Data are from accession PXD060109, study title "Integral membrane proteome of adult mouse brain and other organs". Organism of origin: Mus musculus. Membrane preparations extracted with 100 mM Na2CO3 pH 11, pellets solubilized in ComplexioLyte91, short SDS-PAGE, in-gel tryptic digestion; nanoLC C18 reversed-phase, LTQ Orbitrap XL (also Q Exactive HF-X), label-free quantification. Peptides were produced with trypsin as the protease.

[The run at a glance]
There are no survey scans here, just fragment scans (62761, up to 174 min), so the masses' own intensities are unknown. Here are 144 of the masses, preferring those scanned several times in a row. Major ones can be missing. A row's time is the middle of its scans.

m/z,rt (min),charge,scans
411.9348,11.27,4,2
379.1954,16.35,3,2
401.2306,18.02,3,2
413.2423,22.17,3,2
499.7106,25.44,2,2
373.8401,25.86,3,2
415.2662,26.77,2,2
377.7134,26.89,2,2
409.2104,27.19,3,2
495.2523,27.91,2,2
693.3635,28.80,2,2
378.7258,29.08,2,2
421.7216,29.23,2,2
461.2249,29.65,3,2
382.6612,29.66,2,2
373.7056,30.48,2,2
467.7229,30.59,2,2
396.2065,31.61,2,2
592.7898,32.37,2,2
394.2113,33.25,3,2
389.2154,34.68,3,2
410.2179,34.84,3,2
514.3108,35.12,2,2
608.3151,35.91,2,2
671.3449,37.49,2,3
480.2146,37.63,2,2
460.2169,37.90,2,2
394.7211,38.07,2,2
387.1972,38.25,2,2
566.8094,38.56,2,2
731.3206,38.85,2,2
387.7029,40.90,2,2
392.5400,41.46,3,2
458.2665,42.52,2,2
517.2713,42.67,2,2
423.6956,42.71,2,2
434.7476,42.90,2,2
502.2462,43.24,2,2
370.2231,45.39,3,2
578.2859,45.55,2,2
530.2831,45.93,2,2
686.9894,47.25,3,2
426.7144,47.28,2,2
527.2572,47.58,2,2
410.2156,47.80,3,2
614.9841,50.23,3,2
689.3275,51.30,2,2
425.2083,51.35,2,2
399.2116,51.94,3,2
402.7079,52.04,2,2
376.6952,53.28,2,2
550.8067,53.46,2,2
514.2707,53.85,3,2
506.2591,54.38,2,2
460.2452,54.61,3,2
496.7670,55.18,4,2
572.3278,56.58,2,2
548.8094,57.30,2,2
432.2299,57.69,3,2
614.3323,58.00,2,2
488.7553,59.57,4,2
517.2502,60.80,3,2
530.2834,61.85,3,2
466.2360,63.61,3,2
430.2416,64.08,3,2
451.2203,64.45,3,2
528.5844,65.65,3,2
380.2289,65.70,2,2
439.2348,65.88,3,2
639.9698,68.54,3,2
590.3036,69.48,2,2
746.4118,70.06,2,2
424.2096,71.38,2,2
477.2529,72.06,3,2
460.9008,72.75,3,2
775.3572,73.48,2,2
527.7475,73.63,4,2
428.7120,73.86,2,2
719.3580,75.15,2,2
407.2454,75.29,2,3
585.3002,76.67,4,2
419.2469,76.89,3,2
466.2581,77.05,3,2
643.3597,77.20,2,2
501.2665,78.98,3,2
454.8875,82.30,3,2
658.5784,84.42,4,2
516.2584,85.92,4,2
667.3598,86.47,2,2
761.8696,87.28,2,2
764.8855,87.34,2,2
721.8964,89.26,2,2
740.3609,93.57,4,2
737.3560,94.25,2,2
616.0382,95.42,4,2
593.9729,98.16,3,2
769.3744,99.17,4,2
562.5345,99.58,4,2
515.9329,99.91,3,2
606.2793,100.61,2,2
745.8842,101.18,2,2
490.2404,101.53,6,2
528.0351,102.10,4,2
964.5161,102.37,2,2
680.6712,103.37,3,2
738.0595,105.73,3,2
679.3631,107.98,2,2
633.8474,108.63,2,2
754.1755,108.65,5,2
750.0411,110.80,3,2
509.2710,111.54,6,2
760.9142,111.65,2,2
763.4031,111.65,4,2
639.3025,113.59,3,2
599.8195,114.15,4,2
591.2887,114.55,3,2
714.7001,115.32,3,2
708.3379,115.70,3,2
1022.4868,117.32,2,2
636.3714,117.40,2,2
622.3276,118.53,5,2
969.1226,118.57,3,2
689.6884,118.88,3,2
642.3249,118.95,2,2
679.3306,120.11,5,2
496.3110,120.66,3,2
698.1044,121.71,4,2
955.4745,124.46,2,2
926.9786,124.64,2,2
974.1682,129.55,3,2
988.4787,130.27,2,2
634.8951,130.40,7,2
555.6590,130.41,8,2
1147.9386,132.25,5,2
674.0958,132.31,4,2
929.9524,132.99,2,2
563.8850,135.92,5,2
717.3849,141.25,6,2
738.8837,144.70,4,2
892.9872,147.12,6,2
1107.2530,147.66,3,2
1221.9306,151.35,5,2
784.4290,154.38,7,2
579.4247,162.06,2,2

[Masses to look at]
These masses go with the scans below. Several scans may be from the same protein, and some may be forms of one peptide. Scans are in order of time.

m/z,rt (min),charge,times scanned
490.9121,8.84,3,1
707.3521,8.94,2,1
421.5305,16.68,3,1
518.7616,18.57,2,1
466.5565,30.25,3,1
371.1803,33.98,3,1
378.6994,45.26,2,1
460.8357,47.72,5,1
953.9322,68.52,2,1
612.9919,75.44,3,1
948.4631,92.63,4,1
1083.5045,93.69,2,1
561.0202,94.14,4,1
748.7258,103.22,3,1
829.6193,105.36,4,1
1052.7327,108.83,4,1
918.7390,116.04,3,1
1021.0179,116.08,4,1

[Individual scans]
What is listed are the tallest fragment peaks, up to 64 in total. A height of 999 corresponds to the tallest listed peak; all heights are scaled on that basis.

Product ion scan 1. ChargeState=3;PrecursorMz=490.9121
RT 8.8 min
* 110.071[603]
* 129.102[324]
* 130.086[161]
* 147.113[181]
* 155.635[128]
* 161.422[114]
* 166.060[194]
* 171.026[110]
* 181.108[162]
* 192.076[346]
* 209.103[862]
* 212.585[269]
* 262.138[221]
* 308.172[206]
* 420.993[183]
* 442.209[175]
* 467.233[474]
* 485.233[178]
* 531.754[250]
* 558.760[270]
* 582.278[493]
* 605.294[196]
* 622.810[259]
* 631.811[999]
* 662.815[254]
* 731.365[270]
Ion assignments: 147.113 -> y1+; 262.138 -> y2+; 731.365 -> y6+; 531.754 -> y8++; 582.278 -> y9++; 631.811 -> y10++; 467.233 -> y11+++; 209.103 -> b2+; 308.172 -> b3+; 605.294 -> b10++; 662.815 -> b11++; 129.102 -> y1-H2O+; 130.086 -> y1-NH3+; 622.810 -> y10-H2O++; 181.108 -> a2+; 485.233 -> precursor-NH3+++; 110.071 -> imm. H
Candidates:
#1 AHVTHH(+57.02)SRPEDK (confidence 40%)
#2 AHVTH(+57.02)HSRPEDK (confidence 30%)
#3 anything else (confidence 30%)
The site of the modification is ambiguous.

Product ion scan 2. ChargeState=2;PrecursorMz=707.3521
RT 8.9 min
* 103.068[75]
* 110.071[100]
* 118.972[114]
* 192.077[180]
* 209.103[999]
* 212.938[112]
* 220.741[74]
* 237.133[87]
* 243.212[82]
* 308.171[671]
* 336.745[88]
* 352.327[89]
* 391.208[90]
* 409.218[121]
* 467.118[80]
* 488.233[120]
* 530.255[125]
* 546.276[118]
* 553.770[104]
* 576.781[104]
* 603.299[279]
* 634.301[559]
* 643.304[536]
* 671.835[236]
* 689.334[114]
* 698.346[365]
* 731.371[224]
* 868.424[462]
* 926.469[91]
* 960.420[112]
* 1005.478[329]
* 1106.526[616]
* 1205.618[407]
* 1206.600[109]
Ion assignments: 488.233 -> y4+; 731.371 -> y6+; 868.424 -> y7+; 1005.478 -> y8+; 1106.526 -> y9+; 553.770 -> y9++; 1205.618 -> y10+; 603.299 -> y10++; 671.835 -> y11++; 209.103 -> b2+; 308.171 -> b3+; 409.218 -> b4+; 546.276 -> b5+; 926.469 -> b8+; 576.781 -> b10++; 634.301 -> b11++; 391.208 -> b4-H2O+; 698.346 -> precursor-H2O++; 237.133 -> int HV; 110.071 -> imm. H
Candidates:
#1 AHVTHHSRPEDK (confidence 99%)

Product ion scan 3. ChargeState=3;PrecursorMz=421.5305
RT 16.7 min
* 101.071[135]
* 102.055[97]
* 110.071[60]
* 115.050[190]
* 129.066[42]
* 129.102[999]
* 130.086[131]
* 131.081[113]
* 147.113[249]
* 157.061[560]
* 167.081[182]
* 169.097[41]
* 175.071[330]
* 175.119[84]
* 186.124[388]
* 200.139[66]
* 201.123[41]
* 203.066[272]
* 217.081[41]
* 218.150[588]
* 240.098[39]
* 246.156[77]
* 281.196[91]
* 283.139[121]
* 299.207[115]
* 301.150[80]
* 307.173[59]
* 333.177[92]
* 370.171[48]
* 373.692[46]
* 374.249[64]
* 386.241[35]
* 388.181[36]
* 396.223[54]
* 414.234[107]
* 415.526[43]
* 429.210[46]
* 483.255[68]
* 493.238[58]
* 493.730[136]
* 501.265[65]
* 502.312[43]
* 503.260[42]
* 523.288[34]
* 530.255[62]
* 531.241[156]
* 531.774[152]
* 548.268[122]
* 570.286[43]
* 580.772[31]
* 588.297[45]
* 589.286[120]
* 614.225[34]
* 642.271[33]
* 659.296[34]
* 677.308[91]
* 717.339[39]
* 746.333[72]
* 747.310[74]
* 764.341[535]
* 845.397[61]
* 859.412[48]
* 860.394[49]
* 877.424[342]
Ion assignments: 175.119 -> y1+; 246.156 -> y2+; 374.249 -> y3+; 502.312 -> y4+; 373.692 -> y6++; 307.173 -> y5-H2O++; 429.210 -> y7-H2O++; 493.238 -> y8-H2O++; 493.730 -> y8-NH3++; 614.225 -> b5-H2O+; 101.071 -> a1+; 415.526 -> precursor-H2O+++; 102.055 -> imm. E
Candidates:
#1 QMQEDEQKAR (confidence 90%)
Likely co-fragmented peptide: SDGKISEQSDAK (3+), giving 147.113 -> y1+; 203.066 -> b2+; 218.150 -> y2+; 333.177 -> y3+; 388.181 -> b4+; 501.265 -> b5+; 548.268 -> y5+; 588.297 -> b6+; 677.308 -> y6+; 717.339 -> b7+; 764.341 -> y7+; 845.397 -> b8+; 877.424 -> y8+

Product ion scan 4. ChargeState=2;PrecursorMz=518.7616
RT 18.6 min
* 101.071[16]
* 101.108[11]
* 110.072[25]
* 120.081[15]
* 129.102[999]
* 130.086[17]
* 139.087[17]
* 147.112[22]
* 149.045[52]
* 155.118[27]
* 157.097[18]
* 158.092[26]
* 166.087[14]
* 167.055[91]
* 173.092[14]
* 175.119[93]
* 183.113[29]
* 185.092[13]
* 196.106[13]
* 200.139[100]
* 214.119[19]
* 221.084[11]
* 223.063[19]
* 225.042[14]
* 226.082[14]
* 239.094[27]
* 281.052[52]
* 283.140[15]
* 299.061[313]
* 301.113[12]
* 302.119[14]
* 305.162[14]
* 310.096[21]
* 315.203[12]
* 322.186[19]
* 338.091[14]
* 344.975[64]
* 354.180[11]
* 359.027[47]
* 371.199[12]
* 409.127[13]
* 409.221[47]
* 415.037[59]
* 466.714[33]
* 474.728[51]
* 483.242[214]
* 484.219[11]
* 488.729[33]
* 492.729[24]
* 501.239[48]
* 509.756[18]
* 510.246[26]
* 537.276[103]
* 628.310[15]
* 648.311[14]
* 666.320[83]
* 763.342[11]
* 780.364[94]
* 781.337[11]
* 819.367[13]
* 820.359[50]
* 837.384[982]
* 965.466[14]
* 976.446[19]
Ion assignments: 175.119 -> y1+; 322.186 -> y2+; 409.221 -> y3+; 537.276 -> y4+; 666.320 -> y5+; 780.364 -> y6+; 837.384 -> y7+; 965.466 -> y8+; 483.242 -> y8++; 200.139 -> b2+; 371.199 -> b4+; 628.310 -> b6+; 158.092 -> y1-NH3+; 305.162 -> y2-NH3+; 648.311 -> y5-H2O+; 763.342 -> y6-NH3+; 819.367 -> y7-H2O+; 820.359 -> y7-NH3+; 474.728 -> y8-NH3++; 183.113 -> b2-NH3+; 354.180 -> b4-NH3+; 509.756 -> precursor-H2O++; 510.246 -> precursor-NH3++; 301.113 -> int GNE; 101.071 -> imm. Q; 101.108 -> imm. K; 120.081 -> imm. F
Candidates:
#1 AKGNEQSFR (confidence 99%)

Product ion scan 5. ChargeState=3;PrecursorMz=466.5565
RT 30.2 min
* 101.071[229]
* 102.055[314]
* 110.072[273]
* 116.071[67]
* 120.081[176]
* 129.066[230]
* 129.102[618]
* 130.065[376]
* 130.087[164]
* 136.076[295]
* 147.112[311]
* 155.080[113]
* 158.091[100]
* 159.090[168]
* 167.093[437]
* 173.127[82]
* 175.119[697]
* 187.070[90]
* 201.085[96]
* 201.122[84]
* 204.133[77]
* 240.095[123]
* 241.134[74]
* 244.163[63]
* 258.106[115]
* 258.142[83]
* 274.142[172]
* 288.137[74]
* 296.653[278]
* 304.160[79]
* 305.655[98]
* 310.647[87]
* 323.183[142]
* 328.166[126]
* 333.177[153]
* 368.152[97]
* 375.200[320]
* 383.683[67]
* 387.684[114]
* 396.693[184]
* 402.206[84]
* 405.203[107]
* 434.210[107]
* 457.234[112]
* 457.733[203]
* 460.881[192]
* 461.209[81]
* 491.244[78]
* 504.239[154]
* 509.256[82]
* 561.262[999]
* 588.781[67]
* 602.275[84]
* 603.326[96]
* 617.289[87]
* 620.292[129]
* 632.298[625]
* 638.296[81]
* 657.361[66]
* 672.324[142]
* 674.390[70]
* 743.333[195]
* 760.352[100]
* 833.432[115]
Ion assignments: 175.119 -> y1+; 304.160 -> y2+; 375.200 -> y3+; 504.239 -> y4+; 561.262 -> y5+; 632.298 -> y6+; 760.352 -> y7+; 323.183 -> b2+; 509.256 -> b3+; 638.296 -> b4+; 383.683 -> b5++; 158.091 -> y1-NH3+; 743.333 -> y7-NH3+; 491.244 -> b3-H2O+; 620.292 -> b4-H2O+; 310.647 -> b4-H2O++; 167.093 -> a1+; 460.881 -> precursor-NH3+++; 129.066 -> int AG; 187.070 -> int GE; 201.085 -> int EA; 240.095 -> int EQ-H2O; 258.106 -> int EQ; 101.071 -> imm. Q; 102.055 -> imm. E; 110.072 -> imm. H; 159.090 -> imm. W
Candidates:
#1 (+57.02)-HKWEQAGEAER (confidence 30%)
#2 H(+57.02)KWEQAGEAER (confidence 25%)
#3 HK(+57.02)WEQAGEAER (confidence 20%)
#4 anything else (confidence 25%)
The site of the modification is ambiguous.

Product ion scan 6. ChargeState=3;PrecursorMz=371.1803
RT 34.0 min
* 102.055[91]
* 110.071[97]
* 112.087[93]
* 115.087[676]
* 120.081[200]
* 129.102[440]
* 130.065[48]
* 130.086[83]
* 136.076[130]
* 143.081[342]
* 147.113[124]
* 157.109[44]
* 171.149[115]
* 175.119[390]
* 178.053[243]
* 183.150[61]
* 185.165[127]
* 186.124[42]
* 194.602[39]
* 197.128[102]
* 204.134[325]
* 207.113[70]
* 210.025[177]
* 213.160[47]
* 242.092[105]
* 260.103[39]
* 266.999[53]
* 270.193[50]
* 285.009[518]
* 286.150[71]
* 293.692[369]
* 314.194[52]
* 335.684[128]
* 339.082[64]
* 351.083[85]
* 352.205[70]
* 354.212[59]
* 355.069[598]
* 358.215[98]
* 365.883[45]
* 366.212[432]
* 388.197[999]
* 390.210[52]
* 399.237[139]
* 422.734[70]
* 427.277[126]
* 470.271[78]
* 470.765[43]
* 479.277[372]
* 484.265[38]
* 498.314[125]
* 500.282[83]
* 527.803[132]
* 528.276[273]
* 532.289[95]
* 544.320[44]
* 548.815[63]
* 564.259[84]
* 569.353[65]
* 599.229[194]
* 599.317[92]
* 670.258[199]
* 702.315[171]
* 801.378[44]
Ion assignments: 147.113 -> y1+; 204.134 -> y2+; 129.102 -> y1-H2O+; 130.086 -> y1-NH3+; 186.124 -> y2-H2O+; 102.055 -> imm. E; 136.076 -> imm. Y
Candidates:
#1 KDEGSYDLGK (confidence 60%)
#2 anything else (confidence 40%)

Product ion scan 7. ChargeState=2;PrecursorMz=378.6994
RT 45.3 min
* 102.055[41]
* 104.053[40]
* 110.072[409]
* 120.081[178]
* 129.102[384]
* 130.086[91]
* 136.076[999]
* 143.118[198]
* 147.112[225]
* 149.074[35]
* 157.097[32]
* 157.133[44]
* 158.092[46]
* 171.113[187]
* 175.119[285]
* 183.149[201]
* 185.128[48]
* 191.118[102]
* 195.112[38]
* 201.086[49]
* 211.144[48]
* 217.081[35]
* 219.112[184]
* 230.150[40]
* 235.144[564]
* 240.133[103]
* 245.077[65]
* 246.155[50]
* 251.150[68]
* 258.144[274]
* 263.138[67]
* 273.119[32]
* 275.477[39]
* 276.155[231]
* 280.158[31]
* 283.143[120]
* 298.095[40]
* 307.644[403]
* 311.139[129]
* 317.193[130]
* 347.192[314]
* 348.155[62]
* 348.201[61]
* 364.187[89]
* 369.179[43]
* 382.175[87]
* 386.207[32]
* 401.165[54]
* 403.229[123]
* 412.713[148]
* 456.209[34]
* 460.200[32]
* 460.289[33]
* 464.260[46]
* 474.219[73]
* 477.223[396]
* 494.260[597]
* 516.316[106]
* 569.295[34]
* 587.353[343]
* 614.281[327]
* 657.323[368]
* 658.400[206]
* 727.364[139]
Ion assignments: nothing assigned
Candidates: no peptide assigned

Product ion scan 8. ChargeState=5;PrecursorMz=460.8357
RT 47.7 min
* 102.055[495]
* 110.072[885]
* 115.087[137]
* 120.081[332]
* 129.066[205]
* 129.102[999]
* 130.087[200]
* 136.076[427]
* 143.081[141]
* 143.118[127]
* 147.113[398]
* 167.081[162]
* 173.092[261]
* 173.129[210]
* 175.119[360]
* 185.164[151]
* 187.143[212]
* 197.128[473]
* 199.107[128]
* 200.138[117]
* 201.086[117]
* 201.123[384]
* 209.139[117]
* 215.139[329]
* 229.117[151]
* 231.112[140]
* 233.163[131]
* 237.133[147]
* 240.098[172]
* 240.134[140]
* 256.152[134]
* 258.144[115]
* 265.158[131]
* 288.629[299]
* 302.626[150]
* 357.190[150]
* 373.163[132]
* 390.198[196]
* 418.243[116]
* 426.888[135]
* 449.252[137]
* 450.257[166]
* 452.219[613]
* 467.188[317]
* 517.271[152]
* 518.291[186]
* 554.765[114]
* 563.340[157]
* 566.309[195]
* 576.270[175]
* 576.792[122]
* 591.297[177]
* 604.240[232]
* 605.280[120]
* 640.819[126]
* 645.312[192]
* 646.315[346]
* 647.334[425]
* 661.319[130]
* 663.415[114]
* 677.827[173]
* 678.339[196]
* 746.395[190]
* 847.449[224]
Ion assignments: 147.113 -> y1+; 390.198 -> y3+; 518.291 -> y4+; 647.334 -> y5+; 746.395 -> y6+; 847.449 -> y7+; 566.309 -> y15+++; 237.133 -> b2+; 467.188 -> b4+; 604.240 -> b5+; 302.626 -> b5++; 677.827 -> b12++; 452.219 -> b12+++; 129.102 -> y1-H2O+; 130.087 -> y1-NH3+; 258.144 -> y2-H2O+; 209.139 -> a2+; 102.055 -> imm. E; 110.072 -> imm. H
Candidates:
#1 HVDDHPPKAVEEVTVEKNEK (confidence 99%)

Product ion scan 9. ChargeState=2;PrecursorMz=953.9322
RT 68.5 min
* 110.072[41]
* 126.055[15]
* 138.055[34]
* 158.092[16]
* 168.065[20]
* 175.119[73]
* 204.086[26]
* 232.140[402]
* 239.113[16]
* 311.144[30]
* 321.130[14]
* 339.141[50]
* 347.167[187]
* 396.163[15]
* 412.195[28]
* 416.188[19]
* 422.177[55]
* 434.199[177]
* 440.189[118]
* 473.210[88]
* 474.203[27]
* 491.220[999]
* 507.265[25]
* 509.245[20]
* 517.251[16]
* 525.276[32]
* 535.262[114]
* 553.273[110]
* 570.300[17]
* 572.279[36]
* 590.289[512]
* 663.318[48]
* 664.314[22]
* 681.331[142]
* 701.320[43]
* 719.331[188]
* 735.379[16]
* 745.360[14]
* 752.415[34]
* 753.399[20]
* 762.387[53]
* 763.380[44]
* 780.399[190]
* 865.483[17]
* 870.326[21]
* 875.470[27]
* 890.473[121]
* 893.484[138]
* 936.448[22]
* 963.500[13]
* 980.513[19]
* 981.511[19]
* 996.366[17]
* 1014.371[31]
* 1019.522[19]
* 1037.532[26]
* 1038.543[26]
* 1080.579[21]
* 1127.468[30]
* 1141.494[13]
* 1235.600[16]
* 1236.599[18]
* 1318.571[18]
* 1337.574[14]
Ion assignments: 175.119 -> y1+; 232.140 -> y2+; 347.167 -> y3+; 434.199 -> y4+; 491.220 -> y5+; 590.289 -> y6+; 719.331 -> y7+; 870.326 -> y8+; 1014.371 -> y10+; 1127.468 -> y11+; 339.141 -> b4+; 440.189 -> b5+; 553.273 -> b6+; 681.331 -> b7+; 780.399 -> b8+; 893.484 -> b9+; 980.513 -> b10+; 1037.532 -> b11+; 158.092 -> y1-NH3+; 416.188 -> y4-H2O+; 473.210 -> y5-H2O+; 572.279 -> y6-H2O+; 701.320 -> y7-H2O+; 996.366 -> y10-H2O+; 1337.574 -> y13-NH3+; 321.130 -> b4-H2O+; 422.177 -> b5-H2O+; 535.262 -> b6-H2O+; 663.318 -> b7-H2O+; 762.387 -> b8-H2O+; 763.380 -> b8-NH3+; 875.470 -> b9-H2O+; 1019.522 -> b11-H2O+; 311.144 -> a4+; 412.195 -> a5+; 525.276 -> a6+; 865.483 -> a9+; 239.113 -> int HT; 110.072 -> imm. H; 981.511 -> b10+ isotope; 1038.543 -> b11+ isotope
Candidates:
#1 GGSHTIQVISGC(+47.98)EVGSDGR (confidence 90%)

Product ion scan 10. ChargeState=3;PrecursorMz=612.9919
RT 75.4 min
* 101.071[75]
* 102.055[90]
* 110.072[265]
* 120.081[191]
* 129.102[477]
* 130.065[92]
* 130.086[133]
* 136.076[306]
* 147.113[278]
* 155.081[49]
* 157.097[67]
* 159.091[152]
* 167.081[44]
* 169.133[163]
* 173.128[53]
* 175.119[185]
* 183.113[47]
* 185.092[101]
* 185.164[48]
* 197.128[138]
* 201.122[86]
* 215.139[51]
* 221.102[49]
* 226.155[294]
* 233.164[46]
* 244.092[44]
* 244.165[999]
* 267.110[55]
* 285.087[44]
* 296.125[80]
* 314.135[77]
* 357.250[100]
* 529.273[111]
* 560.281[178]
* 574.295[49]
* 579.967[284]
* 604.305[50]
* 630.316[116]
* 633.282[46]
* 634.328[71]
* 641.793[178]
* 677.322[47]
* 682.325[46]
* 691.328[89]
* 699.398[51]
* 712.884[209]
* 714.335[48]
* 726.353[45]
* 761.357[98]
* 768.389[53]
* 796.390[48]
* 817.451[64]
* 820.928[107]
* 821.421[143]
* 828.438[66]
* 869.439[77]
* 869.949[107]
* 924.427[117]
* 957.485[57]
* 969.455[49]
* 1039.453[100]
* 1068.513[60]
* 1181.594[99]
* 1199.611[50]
Ion assignments: 147.113 -> y1+; 244.165 -> y2+; 357.250 -> y3+; 699.398 -> y6+; 828.438 -> y7+; 957.485 -> y8+; 1199.611 -> y10+; 712.884 -> y12++; 820.928 -> y14++; 869.439 -> y15++; 579.967 -> y15+++; 197.128 -> b2+; 691.328 -> b12++; 129.102 -> y1-H2O+; 130.086 -> y1-NH3+; 226.155 -> y2-H2O+; 1181.594 -> y10-H2O+; 768.389 -> y13-H2O++; 682.325 -> b12-H2O++; 169.133 -> a2+; 296.125 -> int PSE-H2O; 314.135 -> int PSE; 102.055 -> imm. E
Candidates:
#1 VPSEPKELEENEVIPK (confidence 99%)

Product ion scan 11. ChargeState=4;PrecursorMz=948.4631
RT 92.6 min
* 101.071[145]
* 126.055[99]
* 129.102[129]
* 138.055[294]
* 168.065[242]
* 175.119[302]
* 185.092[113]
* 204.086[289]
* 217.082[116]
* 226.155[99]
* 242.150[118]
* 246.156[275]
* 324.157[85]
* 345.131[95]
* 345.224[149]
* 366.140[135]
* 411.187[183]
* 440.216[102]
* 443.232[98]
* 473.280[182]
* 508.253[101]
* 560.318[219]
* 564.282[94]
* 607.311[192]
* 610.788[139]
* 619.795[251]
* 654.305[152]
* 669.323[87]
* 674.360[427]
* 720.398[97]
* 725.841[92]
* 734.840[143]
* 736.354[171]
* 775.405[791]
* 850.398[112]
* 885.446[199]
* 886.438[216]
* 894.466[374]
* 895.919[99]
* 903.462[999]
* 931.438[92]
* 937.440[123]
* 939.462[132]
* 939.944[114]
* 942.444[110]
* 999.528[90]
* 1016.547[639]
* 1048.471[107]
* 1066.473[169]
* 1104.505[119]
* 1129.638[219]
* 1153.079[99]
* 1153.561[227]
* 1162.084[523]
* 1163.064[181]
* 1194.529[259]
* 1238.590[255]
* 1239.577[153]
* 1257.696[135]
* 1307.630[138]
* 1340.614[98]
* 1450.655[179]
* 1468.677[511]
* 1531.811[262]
Ion assignments: 175.119 -> y1+; 246.156 -> y2+; 345.224 -> y3+; 473.280 -> y5+; 560.318 -> y6+; 674.360 -> y7+; 775.405 -> y8+; 903.462 -> y9+; 1016.547 -> y10+; 1129.638 -> y11+; 1257.696 -> y12+; 1162.084 -> y22++; 1239.577 -> b11+; 1340.614 -> b12+; 1468.677 -> b13+; 734.840 -> b13++; 939.944 -> b17++; 885.446 -> y9-H2O+; 886.438 -> y9-NH3+; 443.232 -> y9-H2O++; 999.528 -> y10-NH3+; 1153.079 -> y22-H2O++; 1153.561 -> y22-NH3++; 1450.655 -> b13-H2O+; 725.841 -> b13-H2O++; 1194.529 -> b22-NH3++; 185.092 -> int PS; 217.082 -> int DT; 226.155 -> int PK; 242.150 -> int QL; 324.157 -> int PPE; 411.187 -> int PPES; 440.216 -> int PVQD; 607.311 -> int PPESPV; 669.323 -> int PVQDTQ; 101.071 -> imm. Q
Candidates:
#1 ETPSC(+57.02)PKPVQDTQPPESPVENSEQLLQTNSGAVAR (confidence 90%)

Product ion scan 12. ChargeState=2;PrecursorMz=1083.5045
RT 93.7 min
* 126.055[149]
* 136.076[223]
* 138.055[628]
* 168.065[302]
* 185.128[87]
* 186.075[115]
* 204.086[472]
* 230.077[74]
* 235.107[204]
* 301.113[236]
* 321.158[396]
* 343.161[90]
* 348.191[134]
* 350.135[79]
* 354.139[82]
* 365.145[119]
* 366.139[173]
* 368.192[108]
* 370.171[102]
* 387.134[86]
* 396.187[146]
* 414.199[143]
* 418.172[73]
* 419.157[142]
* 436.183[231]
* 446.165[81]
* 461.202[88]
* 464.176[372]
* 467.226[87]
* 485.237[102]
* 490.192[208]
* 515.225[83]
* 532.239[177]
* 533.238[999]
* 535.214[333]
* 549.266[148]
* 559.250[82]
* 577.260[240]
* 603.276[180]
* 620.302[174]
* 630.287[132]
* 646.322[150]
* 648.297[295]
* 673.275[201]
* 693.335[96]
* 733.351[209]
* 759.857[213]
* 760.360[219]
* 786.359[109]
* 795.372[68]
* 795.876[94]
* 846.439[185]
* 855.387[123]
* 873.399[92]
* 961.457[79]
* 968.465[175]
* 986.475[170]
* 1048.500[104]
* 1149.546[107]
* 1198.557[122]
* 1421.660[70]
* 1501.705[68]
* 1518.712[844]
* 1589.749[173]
Ion assignments: 321.158 -> y2+; 436.183 -> y3+; 533.238 -> y4+; 646.322 -> y5+; 733.351 -> y6+; 846.439 -> y7+; 961.457 -> y8+; 1048.500 -> y9+; 1149.546 -> y10+; 1421.660 -> y13+; 1518.712 -> y14+; 759.857 -> y14++; 1589.749 -> y15+; 795.372 -> y15++; 230.077 -> b3+; 464.176 -> b5+; 577.260 -> b6+; 648.297 -> b7+; 418.172 -> y3-H2O+; 419.157 -> y3-NH3+; 515.225 -> y4-H2O+; 786.359 -> y15-H2O++; 446.165 -> b5-H2O+; 559.250 -> b6-H2O+; 630.287 -> b7-H2O+; 549.266 -> a6+; 620.302 -> a7+; 185.128 -> int AL; 235.107 -> int YA; 348.191 -> int YAL; 350.135 -> int DYA; 370.171 -> int PGSQ; 387.134 -> int PDC(+71.04); 136.076 -> imm. Y; 760.360 -> y14++ isotope; 795.876 -> y15++ isotope
Candidates:
#1 GGDYALAPGSQTSDLSLPDC(+71.04)K (confidence 75%)
#2 anything else (confidence 25%)

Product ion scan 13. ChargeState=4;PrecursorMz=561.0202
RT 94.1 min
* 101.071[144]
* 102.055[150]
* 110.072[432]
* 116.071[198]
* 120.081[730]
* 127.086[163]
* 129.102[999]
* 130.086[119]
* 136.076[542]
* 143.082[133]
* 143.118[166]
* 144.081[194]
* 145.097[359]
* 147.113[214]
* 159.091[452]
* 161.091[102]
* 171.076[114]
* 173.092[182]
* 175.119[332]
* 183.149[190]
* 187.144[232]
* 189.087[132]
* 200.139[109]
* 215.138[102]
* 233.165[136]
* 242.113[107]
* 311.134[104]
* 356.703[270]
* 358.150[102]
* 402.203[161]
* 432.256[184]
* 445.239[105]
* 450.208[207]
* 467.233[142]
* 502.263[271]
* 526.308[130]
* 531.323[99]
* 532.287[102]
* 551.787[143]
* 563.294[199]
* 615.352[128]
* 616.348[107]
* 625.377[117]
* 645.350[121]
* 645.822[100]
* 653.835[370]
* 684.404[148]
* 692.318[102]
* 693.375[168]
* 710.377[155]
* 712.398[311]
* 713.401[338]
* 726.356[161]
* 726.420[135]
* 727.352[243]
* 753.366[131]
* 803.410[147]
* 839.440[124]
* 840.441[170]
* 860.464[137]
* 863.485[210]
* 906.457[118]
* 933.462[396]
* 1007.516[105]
Ion assignments: nothing assigned
Candidates: unidentified

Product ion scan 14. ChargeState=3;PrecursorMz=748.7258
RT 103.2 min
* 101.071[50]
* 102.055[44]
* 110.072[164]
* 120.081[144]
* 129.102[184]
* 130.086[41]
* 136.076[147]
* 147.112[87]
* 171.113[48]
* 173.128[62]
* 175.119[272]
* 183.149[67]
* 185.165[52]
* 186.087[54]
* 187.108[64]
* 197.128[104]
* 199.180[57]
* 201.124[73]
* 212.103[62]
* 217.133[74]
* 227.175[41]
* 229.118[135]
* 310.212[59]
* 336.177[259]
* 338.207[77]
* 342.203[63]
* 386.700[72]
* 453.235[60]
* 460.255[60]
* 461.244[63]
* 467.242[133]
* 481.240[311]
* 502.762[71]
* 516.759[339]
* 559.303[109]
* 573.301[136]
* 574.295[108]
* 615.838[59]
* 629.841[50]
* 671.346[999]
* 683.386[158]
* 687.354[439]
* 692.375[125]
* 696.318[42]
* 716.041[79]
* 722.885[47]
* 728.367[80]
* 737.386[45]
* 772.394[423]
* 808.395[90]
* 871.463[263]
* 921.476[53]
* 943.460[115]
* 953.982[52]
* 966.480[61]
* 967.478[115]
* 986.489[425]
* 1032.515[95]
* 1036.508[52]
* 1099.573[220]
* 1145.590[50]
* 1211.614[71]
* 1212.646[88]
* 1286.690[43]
Ion assignments: 175.119 -> y1+; 460.255 -> y4+; 574.295 -> y5+; 671.346 -> y6+; 336.177 -> y6++; 772.394 -> y7+; 386.700 -> y7++; 871.463 -> y8+; 986.489 -> y9+; 1099.573 -> y10+; 1212.646 -> y11+; 953.982 -> y17++; 338.207 -> b3+; 453.235 -> b4+; 696.318 -> b6+; 481.240 -> b8++; 1032.515 -> b9+; 516.759 -> b9++; 1145.590 -> b10+; 573.301 -> b10++; 629.841 -> b11++; 687.354 -> b12++; 943.460 -> b8-H2O+; 197.128 -> a2+; 310.212 -> a3+; 171.113 -> int AV; 173.128 -> int VT-CO; 186.087 -> int NA; 199.180 -> int II-CO; 201.124 -> int VT; 212.103 -> int PN; 227.175 -> int II; 229.118 -> int ID; 342.203 -> int IID; 101.071 -> imm. Q; 110.072 -> imm. H
Candidates:
#1 (-17.03)-QIIDQDKHALLDVTPNAVDR (confidence 99%)

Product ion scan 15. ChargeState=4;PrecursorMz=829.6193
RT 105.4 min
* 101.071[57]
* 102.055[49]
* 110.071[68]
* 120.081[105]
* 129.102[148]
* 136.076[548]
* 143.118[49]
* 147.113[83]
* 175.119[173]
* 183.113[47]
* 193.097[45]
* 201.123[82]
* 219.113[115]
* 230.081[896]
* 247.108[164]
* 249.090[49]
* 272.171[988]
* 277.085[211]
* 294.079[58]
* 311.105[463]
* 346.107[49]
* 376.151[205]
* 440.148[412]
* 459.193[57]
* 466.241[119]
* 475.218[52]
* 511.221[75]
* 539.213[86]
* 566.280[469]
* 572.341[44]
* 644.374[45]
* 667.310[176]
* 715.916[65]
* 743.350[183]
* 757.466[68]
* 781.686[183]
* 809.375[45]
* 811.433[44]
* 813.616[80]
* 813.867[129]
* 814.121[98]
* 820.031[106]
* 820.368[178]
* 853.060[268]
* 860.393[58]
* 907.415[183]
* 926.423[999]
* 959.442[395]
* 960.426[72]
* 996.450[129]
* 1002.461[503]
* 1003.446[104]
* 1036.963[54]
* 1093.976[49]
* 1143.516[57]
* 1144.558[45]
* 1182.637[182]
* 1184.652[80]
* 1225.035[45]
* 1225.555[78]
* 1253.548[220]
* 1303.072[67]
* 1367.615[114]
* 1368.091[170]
Ion assignments: 175.119 -> y1+; 272.171 -> y2+; 466.241 -> y7++; 566.280 -> y9++; 667.310 -> y11++; 743.350 -> y18+++; 781.686 -> y19+++; 820.031 -> y20+++; 853.060 -> y21+++; 907.415 -> y22+++; 926.423 -> y23+++; 959.442 -> y24+++; 1002.461 -> y25+++; 311.105 -> b2+; 440.148 -> b3+; 539.213 -> b4+; 247.108 -> b2-CH4SO+; 376.151 -> b3-CH4SO+; 475.218 -> b4-CH4SO+; 1368.091 -> b23-NH3++; 511.221 -> a4+; 813.616 -> precursor-CH4SO++++; 249.090 -> int M(+15.99)E-CO; 277.085 -> int M(+15.99)E; 102.055 -> imm. E; 120.081 -> imm. F; 136.076 -> imm. Y; 813.867 -> precursor-CH4SO++++ isotope; 814.121 -> precursor-CH4SO++++ 2nd isotope; 820.368 -> y20+++ isotope
Candidates:
#1 YM(+15.99)EVGYVDDTEFVRFDSDAENPRYEPR (confidence 99%)

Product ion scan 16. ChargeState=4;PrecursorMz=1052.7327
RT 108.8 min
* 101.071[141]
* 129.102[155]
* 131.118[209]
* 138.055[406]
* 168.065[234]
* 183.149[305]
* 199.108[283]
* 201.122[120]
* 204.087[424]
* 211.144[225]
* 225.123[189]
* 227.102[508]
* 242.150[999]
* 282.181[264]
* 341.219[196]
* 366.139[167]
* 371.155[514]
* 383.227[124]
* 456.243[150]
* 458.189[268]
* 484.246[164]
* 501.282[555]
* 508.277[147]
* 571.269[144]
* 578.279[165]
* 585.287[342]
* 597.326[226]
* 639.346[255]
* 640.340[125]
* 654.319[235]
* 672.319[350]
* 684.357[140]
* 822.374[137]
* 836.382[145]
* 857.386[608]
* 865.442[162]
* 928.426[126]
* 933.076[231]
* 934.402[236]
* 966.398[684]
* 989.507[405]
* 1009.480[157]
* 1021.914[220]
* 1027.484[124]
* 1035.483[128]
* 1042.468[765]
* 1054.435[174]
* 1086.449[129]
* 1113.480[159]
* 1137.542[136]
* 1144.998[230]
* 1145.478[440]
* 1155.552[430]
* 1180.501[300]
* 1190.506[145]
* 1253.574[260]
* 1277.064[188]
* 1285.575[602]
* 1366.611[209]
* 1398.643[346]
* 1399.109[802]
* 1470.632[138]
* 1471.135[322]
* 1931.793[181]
Ion assignments: 501.282 -> y4+; 822.374 -> y7+; 1190.506 -> y10+; 1931.793 -> y16+; 966.398 -> y16++; 1180.501 -> y20++; 1285.575 -> y22++; 857.386 -> y22+++; 1470.632 -> y26++; 242.150 -> b2+; 341.219 -> b3+; 456.243 -> b4+; 585.287 -> b5+; 672.319 -> b6+; 1042.468 -> b10+; 1155.552 -> b11+; 129.102 -> y1-H2O+; 201.122 -> y2-NH3+; 934.402 -> y16-CH4SO++; 1021.914 -> y17-NH3++; 1253.574 -> y22-CH4SO++; 1277.064 -> y22-NH3++; 225.123 -> b2-NH3+; 1137.542 -> b11-H2O+; 183.149 -> int PL-CO; 199.108 -> int PE-CO; 211.144 -> int PL; 227.102 -> int PE; 282.181 -> int PLA; 371.155 -> int PSAD; 383.227 -> int PLAT; 508.277 -> int PEPLA; 597.326 -> int PSADLL; 639.346 -> int PLATQQ; 101.071 -> imm. Q; 1471.135 -> y26++ isotope
Candidates:
#1 IQVDESPSADLLGSPEPLATQQPQEEEEHC(+57.02)ASSM(+15.99)PWAK (confidence 90%)

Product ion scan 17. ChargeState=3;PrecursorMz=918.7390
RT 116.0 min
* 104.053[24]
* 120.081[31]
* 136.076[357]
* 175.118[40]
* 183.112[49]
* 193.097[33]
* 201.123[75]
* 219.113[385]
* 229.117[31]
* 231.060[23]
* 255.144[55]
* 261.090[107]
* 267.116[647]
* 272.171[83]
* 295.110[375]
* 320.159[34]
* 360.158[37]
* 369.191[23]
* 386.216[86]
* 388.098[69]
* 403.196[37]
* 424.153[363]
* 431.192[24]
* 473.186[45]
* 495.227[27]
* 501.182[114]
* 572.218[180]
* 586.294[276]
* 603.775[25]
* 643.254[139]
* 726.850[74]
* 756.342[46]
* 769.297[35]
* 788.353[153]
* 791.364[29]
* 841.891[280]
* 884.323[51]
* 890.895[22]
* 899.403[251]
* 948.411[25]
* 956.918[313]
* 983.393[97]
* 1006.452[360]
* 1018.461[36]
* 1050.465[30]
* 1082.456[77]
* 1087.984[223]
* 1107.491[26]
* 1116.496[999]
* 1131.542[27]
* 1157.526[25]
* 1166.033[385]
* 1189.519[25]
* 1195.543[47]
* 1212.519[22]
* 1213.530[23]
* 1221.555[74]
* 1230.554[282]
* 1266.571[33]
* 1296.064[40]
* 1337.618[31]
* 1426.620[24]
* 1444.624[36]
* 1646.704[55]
Ion assignments: 175.118 -> y1+; 272.171 -> y2+; 386.216 -> y3+; 586.294 -> y5+; 788.353 -> y7+; 603.775 -> y10++; 726.850 -> y12++; 791.364 -> y13++; 841.891 -> y14++; 899.403 -> y15++; 956.918 -> y16++; 1006.452 -> y17++; 1087.984 -> y18++; 1116.496 -> y19++; 1166.033 -> y20++; 1230.554 -> y21++; 1296.064 -> y22++; 295.110 -> b2+; 424.153 -> b3+; 255.144 -> y2-NH3+; 369.191 -> y3-NH3+; 1189.519 -> y10-NH3+; 890.895 -> y15-NH3++; 948.411 -> y16-NH3++; 1107.491 -> y19-H2O++; 1157.526 -> y20-NH3++; 1221.555 -> y21-H2O++; 267.116 -> a2+; 201.123 -> int EV-CO; 229.117 -> int EV; 231.060 -> int DD; 261.090 -> int ME; 320.159 -> int VGY; 360.158 -> int MEV; 104.053 -> imm. M; 120.081 -> imm. F; 136.076 -> imm. Y
Candidates:
#1 YMEVGYVDDTEFVRFDSDAENPR (confidence 99%)

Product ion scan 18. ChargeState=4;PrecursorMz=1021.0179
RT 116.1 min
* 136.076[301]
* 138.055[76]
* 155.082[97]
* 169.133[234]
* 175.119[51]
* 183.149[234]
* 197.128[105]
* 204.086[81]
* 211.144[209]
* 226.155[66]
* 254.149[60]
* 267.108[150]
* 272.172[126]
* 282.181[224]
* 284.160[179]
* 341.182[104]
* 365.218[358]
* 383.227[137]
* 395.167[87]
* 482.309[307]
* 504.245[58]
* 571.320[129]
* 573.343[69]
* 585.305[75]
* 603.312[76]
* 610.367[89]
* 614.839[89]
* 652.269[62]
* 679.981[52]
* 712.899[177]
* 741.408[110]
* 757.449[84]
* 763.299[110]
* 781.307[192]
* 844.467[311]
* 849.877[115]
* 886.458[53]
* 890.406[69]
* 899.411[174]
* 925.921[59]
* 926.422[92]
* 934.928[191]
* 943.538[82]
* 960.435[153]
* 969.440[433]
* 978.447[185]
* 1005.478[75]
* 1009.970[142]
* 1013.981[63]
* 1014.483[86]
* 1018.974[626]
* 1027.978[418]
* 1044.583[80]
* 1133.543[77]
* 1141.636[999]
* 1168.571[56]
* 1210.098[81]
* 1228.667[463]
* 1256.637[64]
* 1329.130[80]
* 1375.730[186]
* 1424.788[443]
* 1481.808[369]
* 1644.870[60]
Ion assignments: 175.119 -> y1+; 272.172 -> y2+; 482.309 -> y4+; 610.367 -> y5+; 844.467 -> y7+; 943.538 -> y8+; 1044.583 -> y9+; 1141.636 -> y10+; 571.320 -> y10++; 1228.667 -> y11+; 614.839 -> y11++; 1424.788 -> y13+; 712.899 -> y13++; 1481.808 -> y14+; 741.408 -> y14++; 1644.870 -> y15+; 267.108 -> b2+; 395.167 -> b3+; 652.269 -> b5+; 781.307 -> b6+; 849.877 -> b16++; 899.411 -> b17++; 934.928 -> b18++; 978.447 -> b19++; 1027.978 -> b20++; 1168.571 -> b23++; 1329.130 -> b26++; 763.299 -> b6-H2O+; 890.406 -> b17-H2O++; 925.921 -> b18-H2O++; 926.422 -> b18-NH3++; 969.440 -> b19-H2O++; 1018.974 -> b20-H2O++; 155.082 -> int GP; 169.133 -> int VP-CO; 183.149 -> int PI-CO; 197.128 -> int VP; 211.144 -> int PI; 254.149 -> int GPV; 282.181 -> int PIA; 284.160 -> int SVP; 341.182 -> int GPVS; 383.227 -> int PIAT; 603.312 -> int PIATYG; 136.076 -> imm. Y
Candidates:
#1 EHQEQEPELGGAHAANVASVPIATYGPVSPTVSFQPLPR (confidence 99%)

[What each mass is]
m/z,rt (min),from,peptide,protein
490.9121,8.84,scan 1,AHVTHH(+57.02)SRPEDK (only a guess),"H2-K1, if the peptide is right"
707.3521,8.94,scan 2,AHVTHHSRPEDK,H2-K1
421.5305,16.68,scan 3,QMQEDEQKAR,Palm
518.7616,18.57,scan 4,AKGNEQSFR,H2-K1 (or a close relative)
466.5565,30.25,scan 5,(+57.02)-HKWEQAGEAER (only a guess),"H2-K1, if the peptide is right"
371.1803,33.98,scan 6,KDEGSYDLGK (uncertain),"Sdc4, if the peptide is right"
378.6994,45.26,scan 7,unknown,-
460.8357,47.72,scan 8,HVDDHPPKAVEEVTVEKNEK,Tjp1
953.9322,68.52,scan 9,GGSHTIQVISGC(+47.98)EVGSDGR,H2-K1
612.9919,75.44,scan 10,VPSEPKELEENEVIPK,Sdc4
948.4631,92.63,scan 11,ETPSC(+57.02)PKPVQDTQPPESPVENSEQLLQTNSGAVAR,Mavs
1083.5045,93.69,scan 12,GGDYALAPGSQTSDLSLPDC(+71.04)K (uncertain),"H2-K1, if the peptide is right"
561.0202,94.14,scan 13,unknown,-
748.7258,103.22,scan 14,(-17.03)-QIIDQDKHALLDVTPNAVDR,Tjp1
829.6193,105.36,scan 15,YM(+15.99)EVGYVDDTEFVRFDSDAENPRYEPR,H2-K1
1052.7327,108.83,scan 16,IQVDESPSADLLGSPEPLATQQPQEEEEHC(+57.02)ASSM(+15.99)PWAK,Mavs
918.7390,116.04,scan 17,YMEVGYVDDTEFVRFDSDAENPR,H2-K1
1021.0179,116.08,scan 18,EHQEQEPELGGAHAANVASVPIATYGPVSPTVSFQPLPR,Mavs

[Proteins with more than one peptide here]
- Scans 2, 4, 9, 15 and 17: 5 peptides of H-2 class I histocompatibility antigen, K-B alpha chain (H2-K1, P01901). These scans cover residues 43-69, 88-96, 111-129 and 208-219 of its 369 residues. 1 of the peptides could also come from a close relative. Scans 1, 5 and 12 may belong here too.
- Scans 8 and 14: 2 peptides of Tight junction protein 1 (Tjp1, P39447). These scans cover residues 358-377 and 696-715 of its 1745 residues.
- Scans 11, 16 and 18: 3 peptides of Mitochondrial antiviral-signaling protein (Mavs, Q8VCF0). These scans cover residues 136-170, 192-230 and 441-478 of its 503 residues.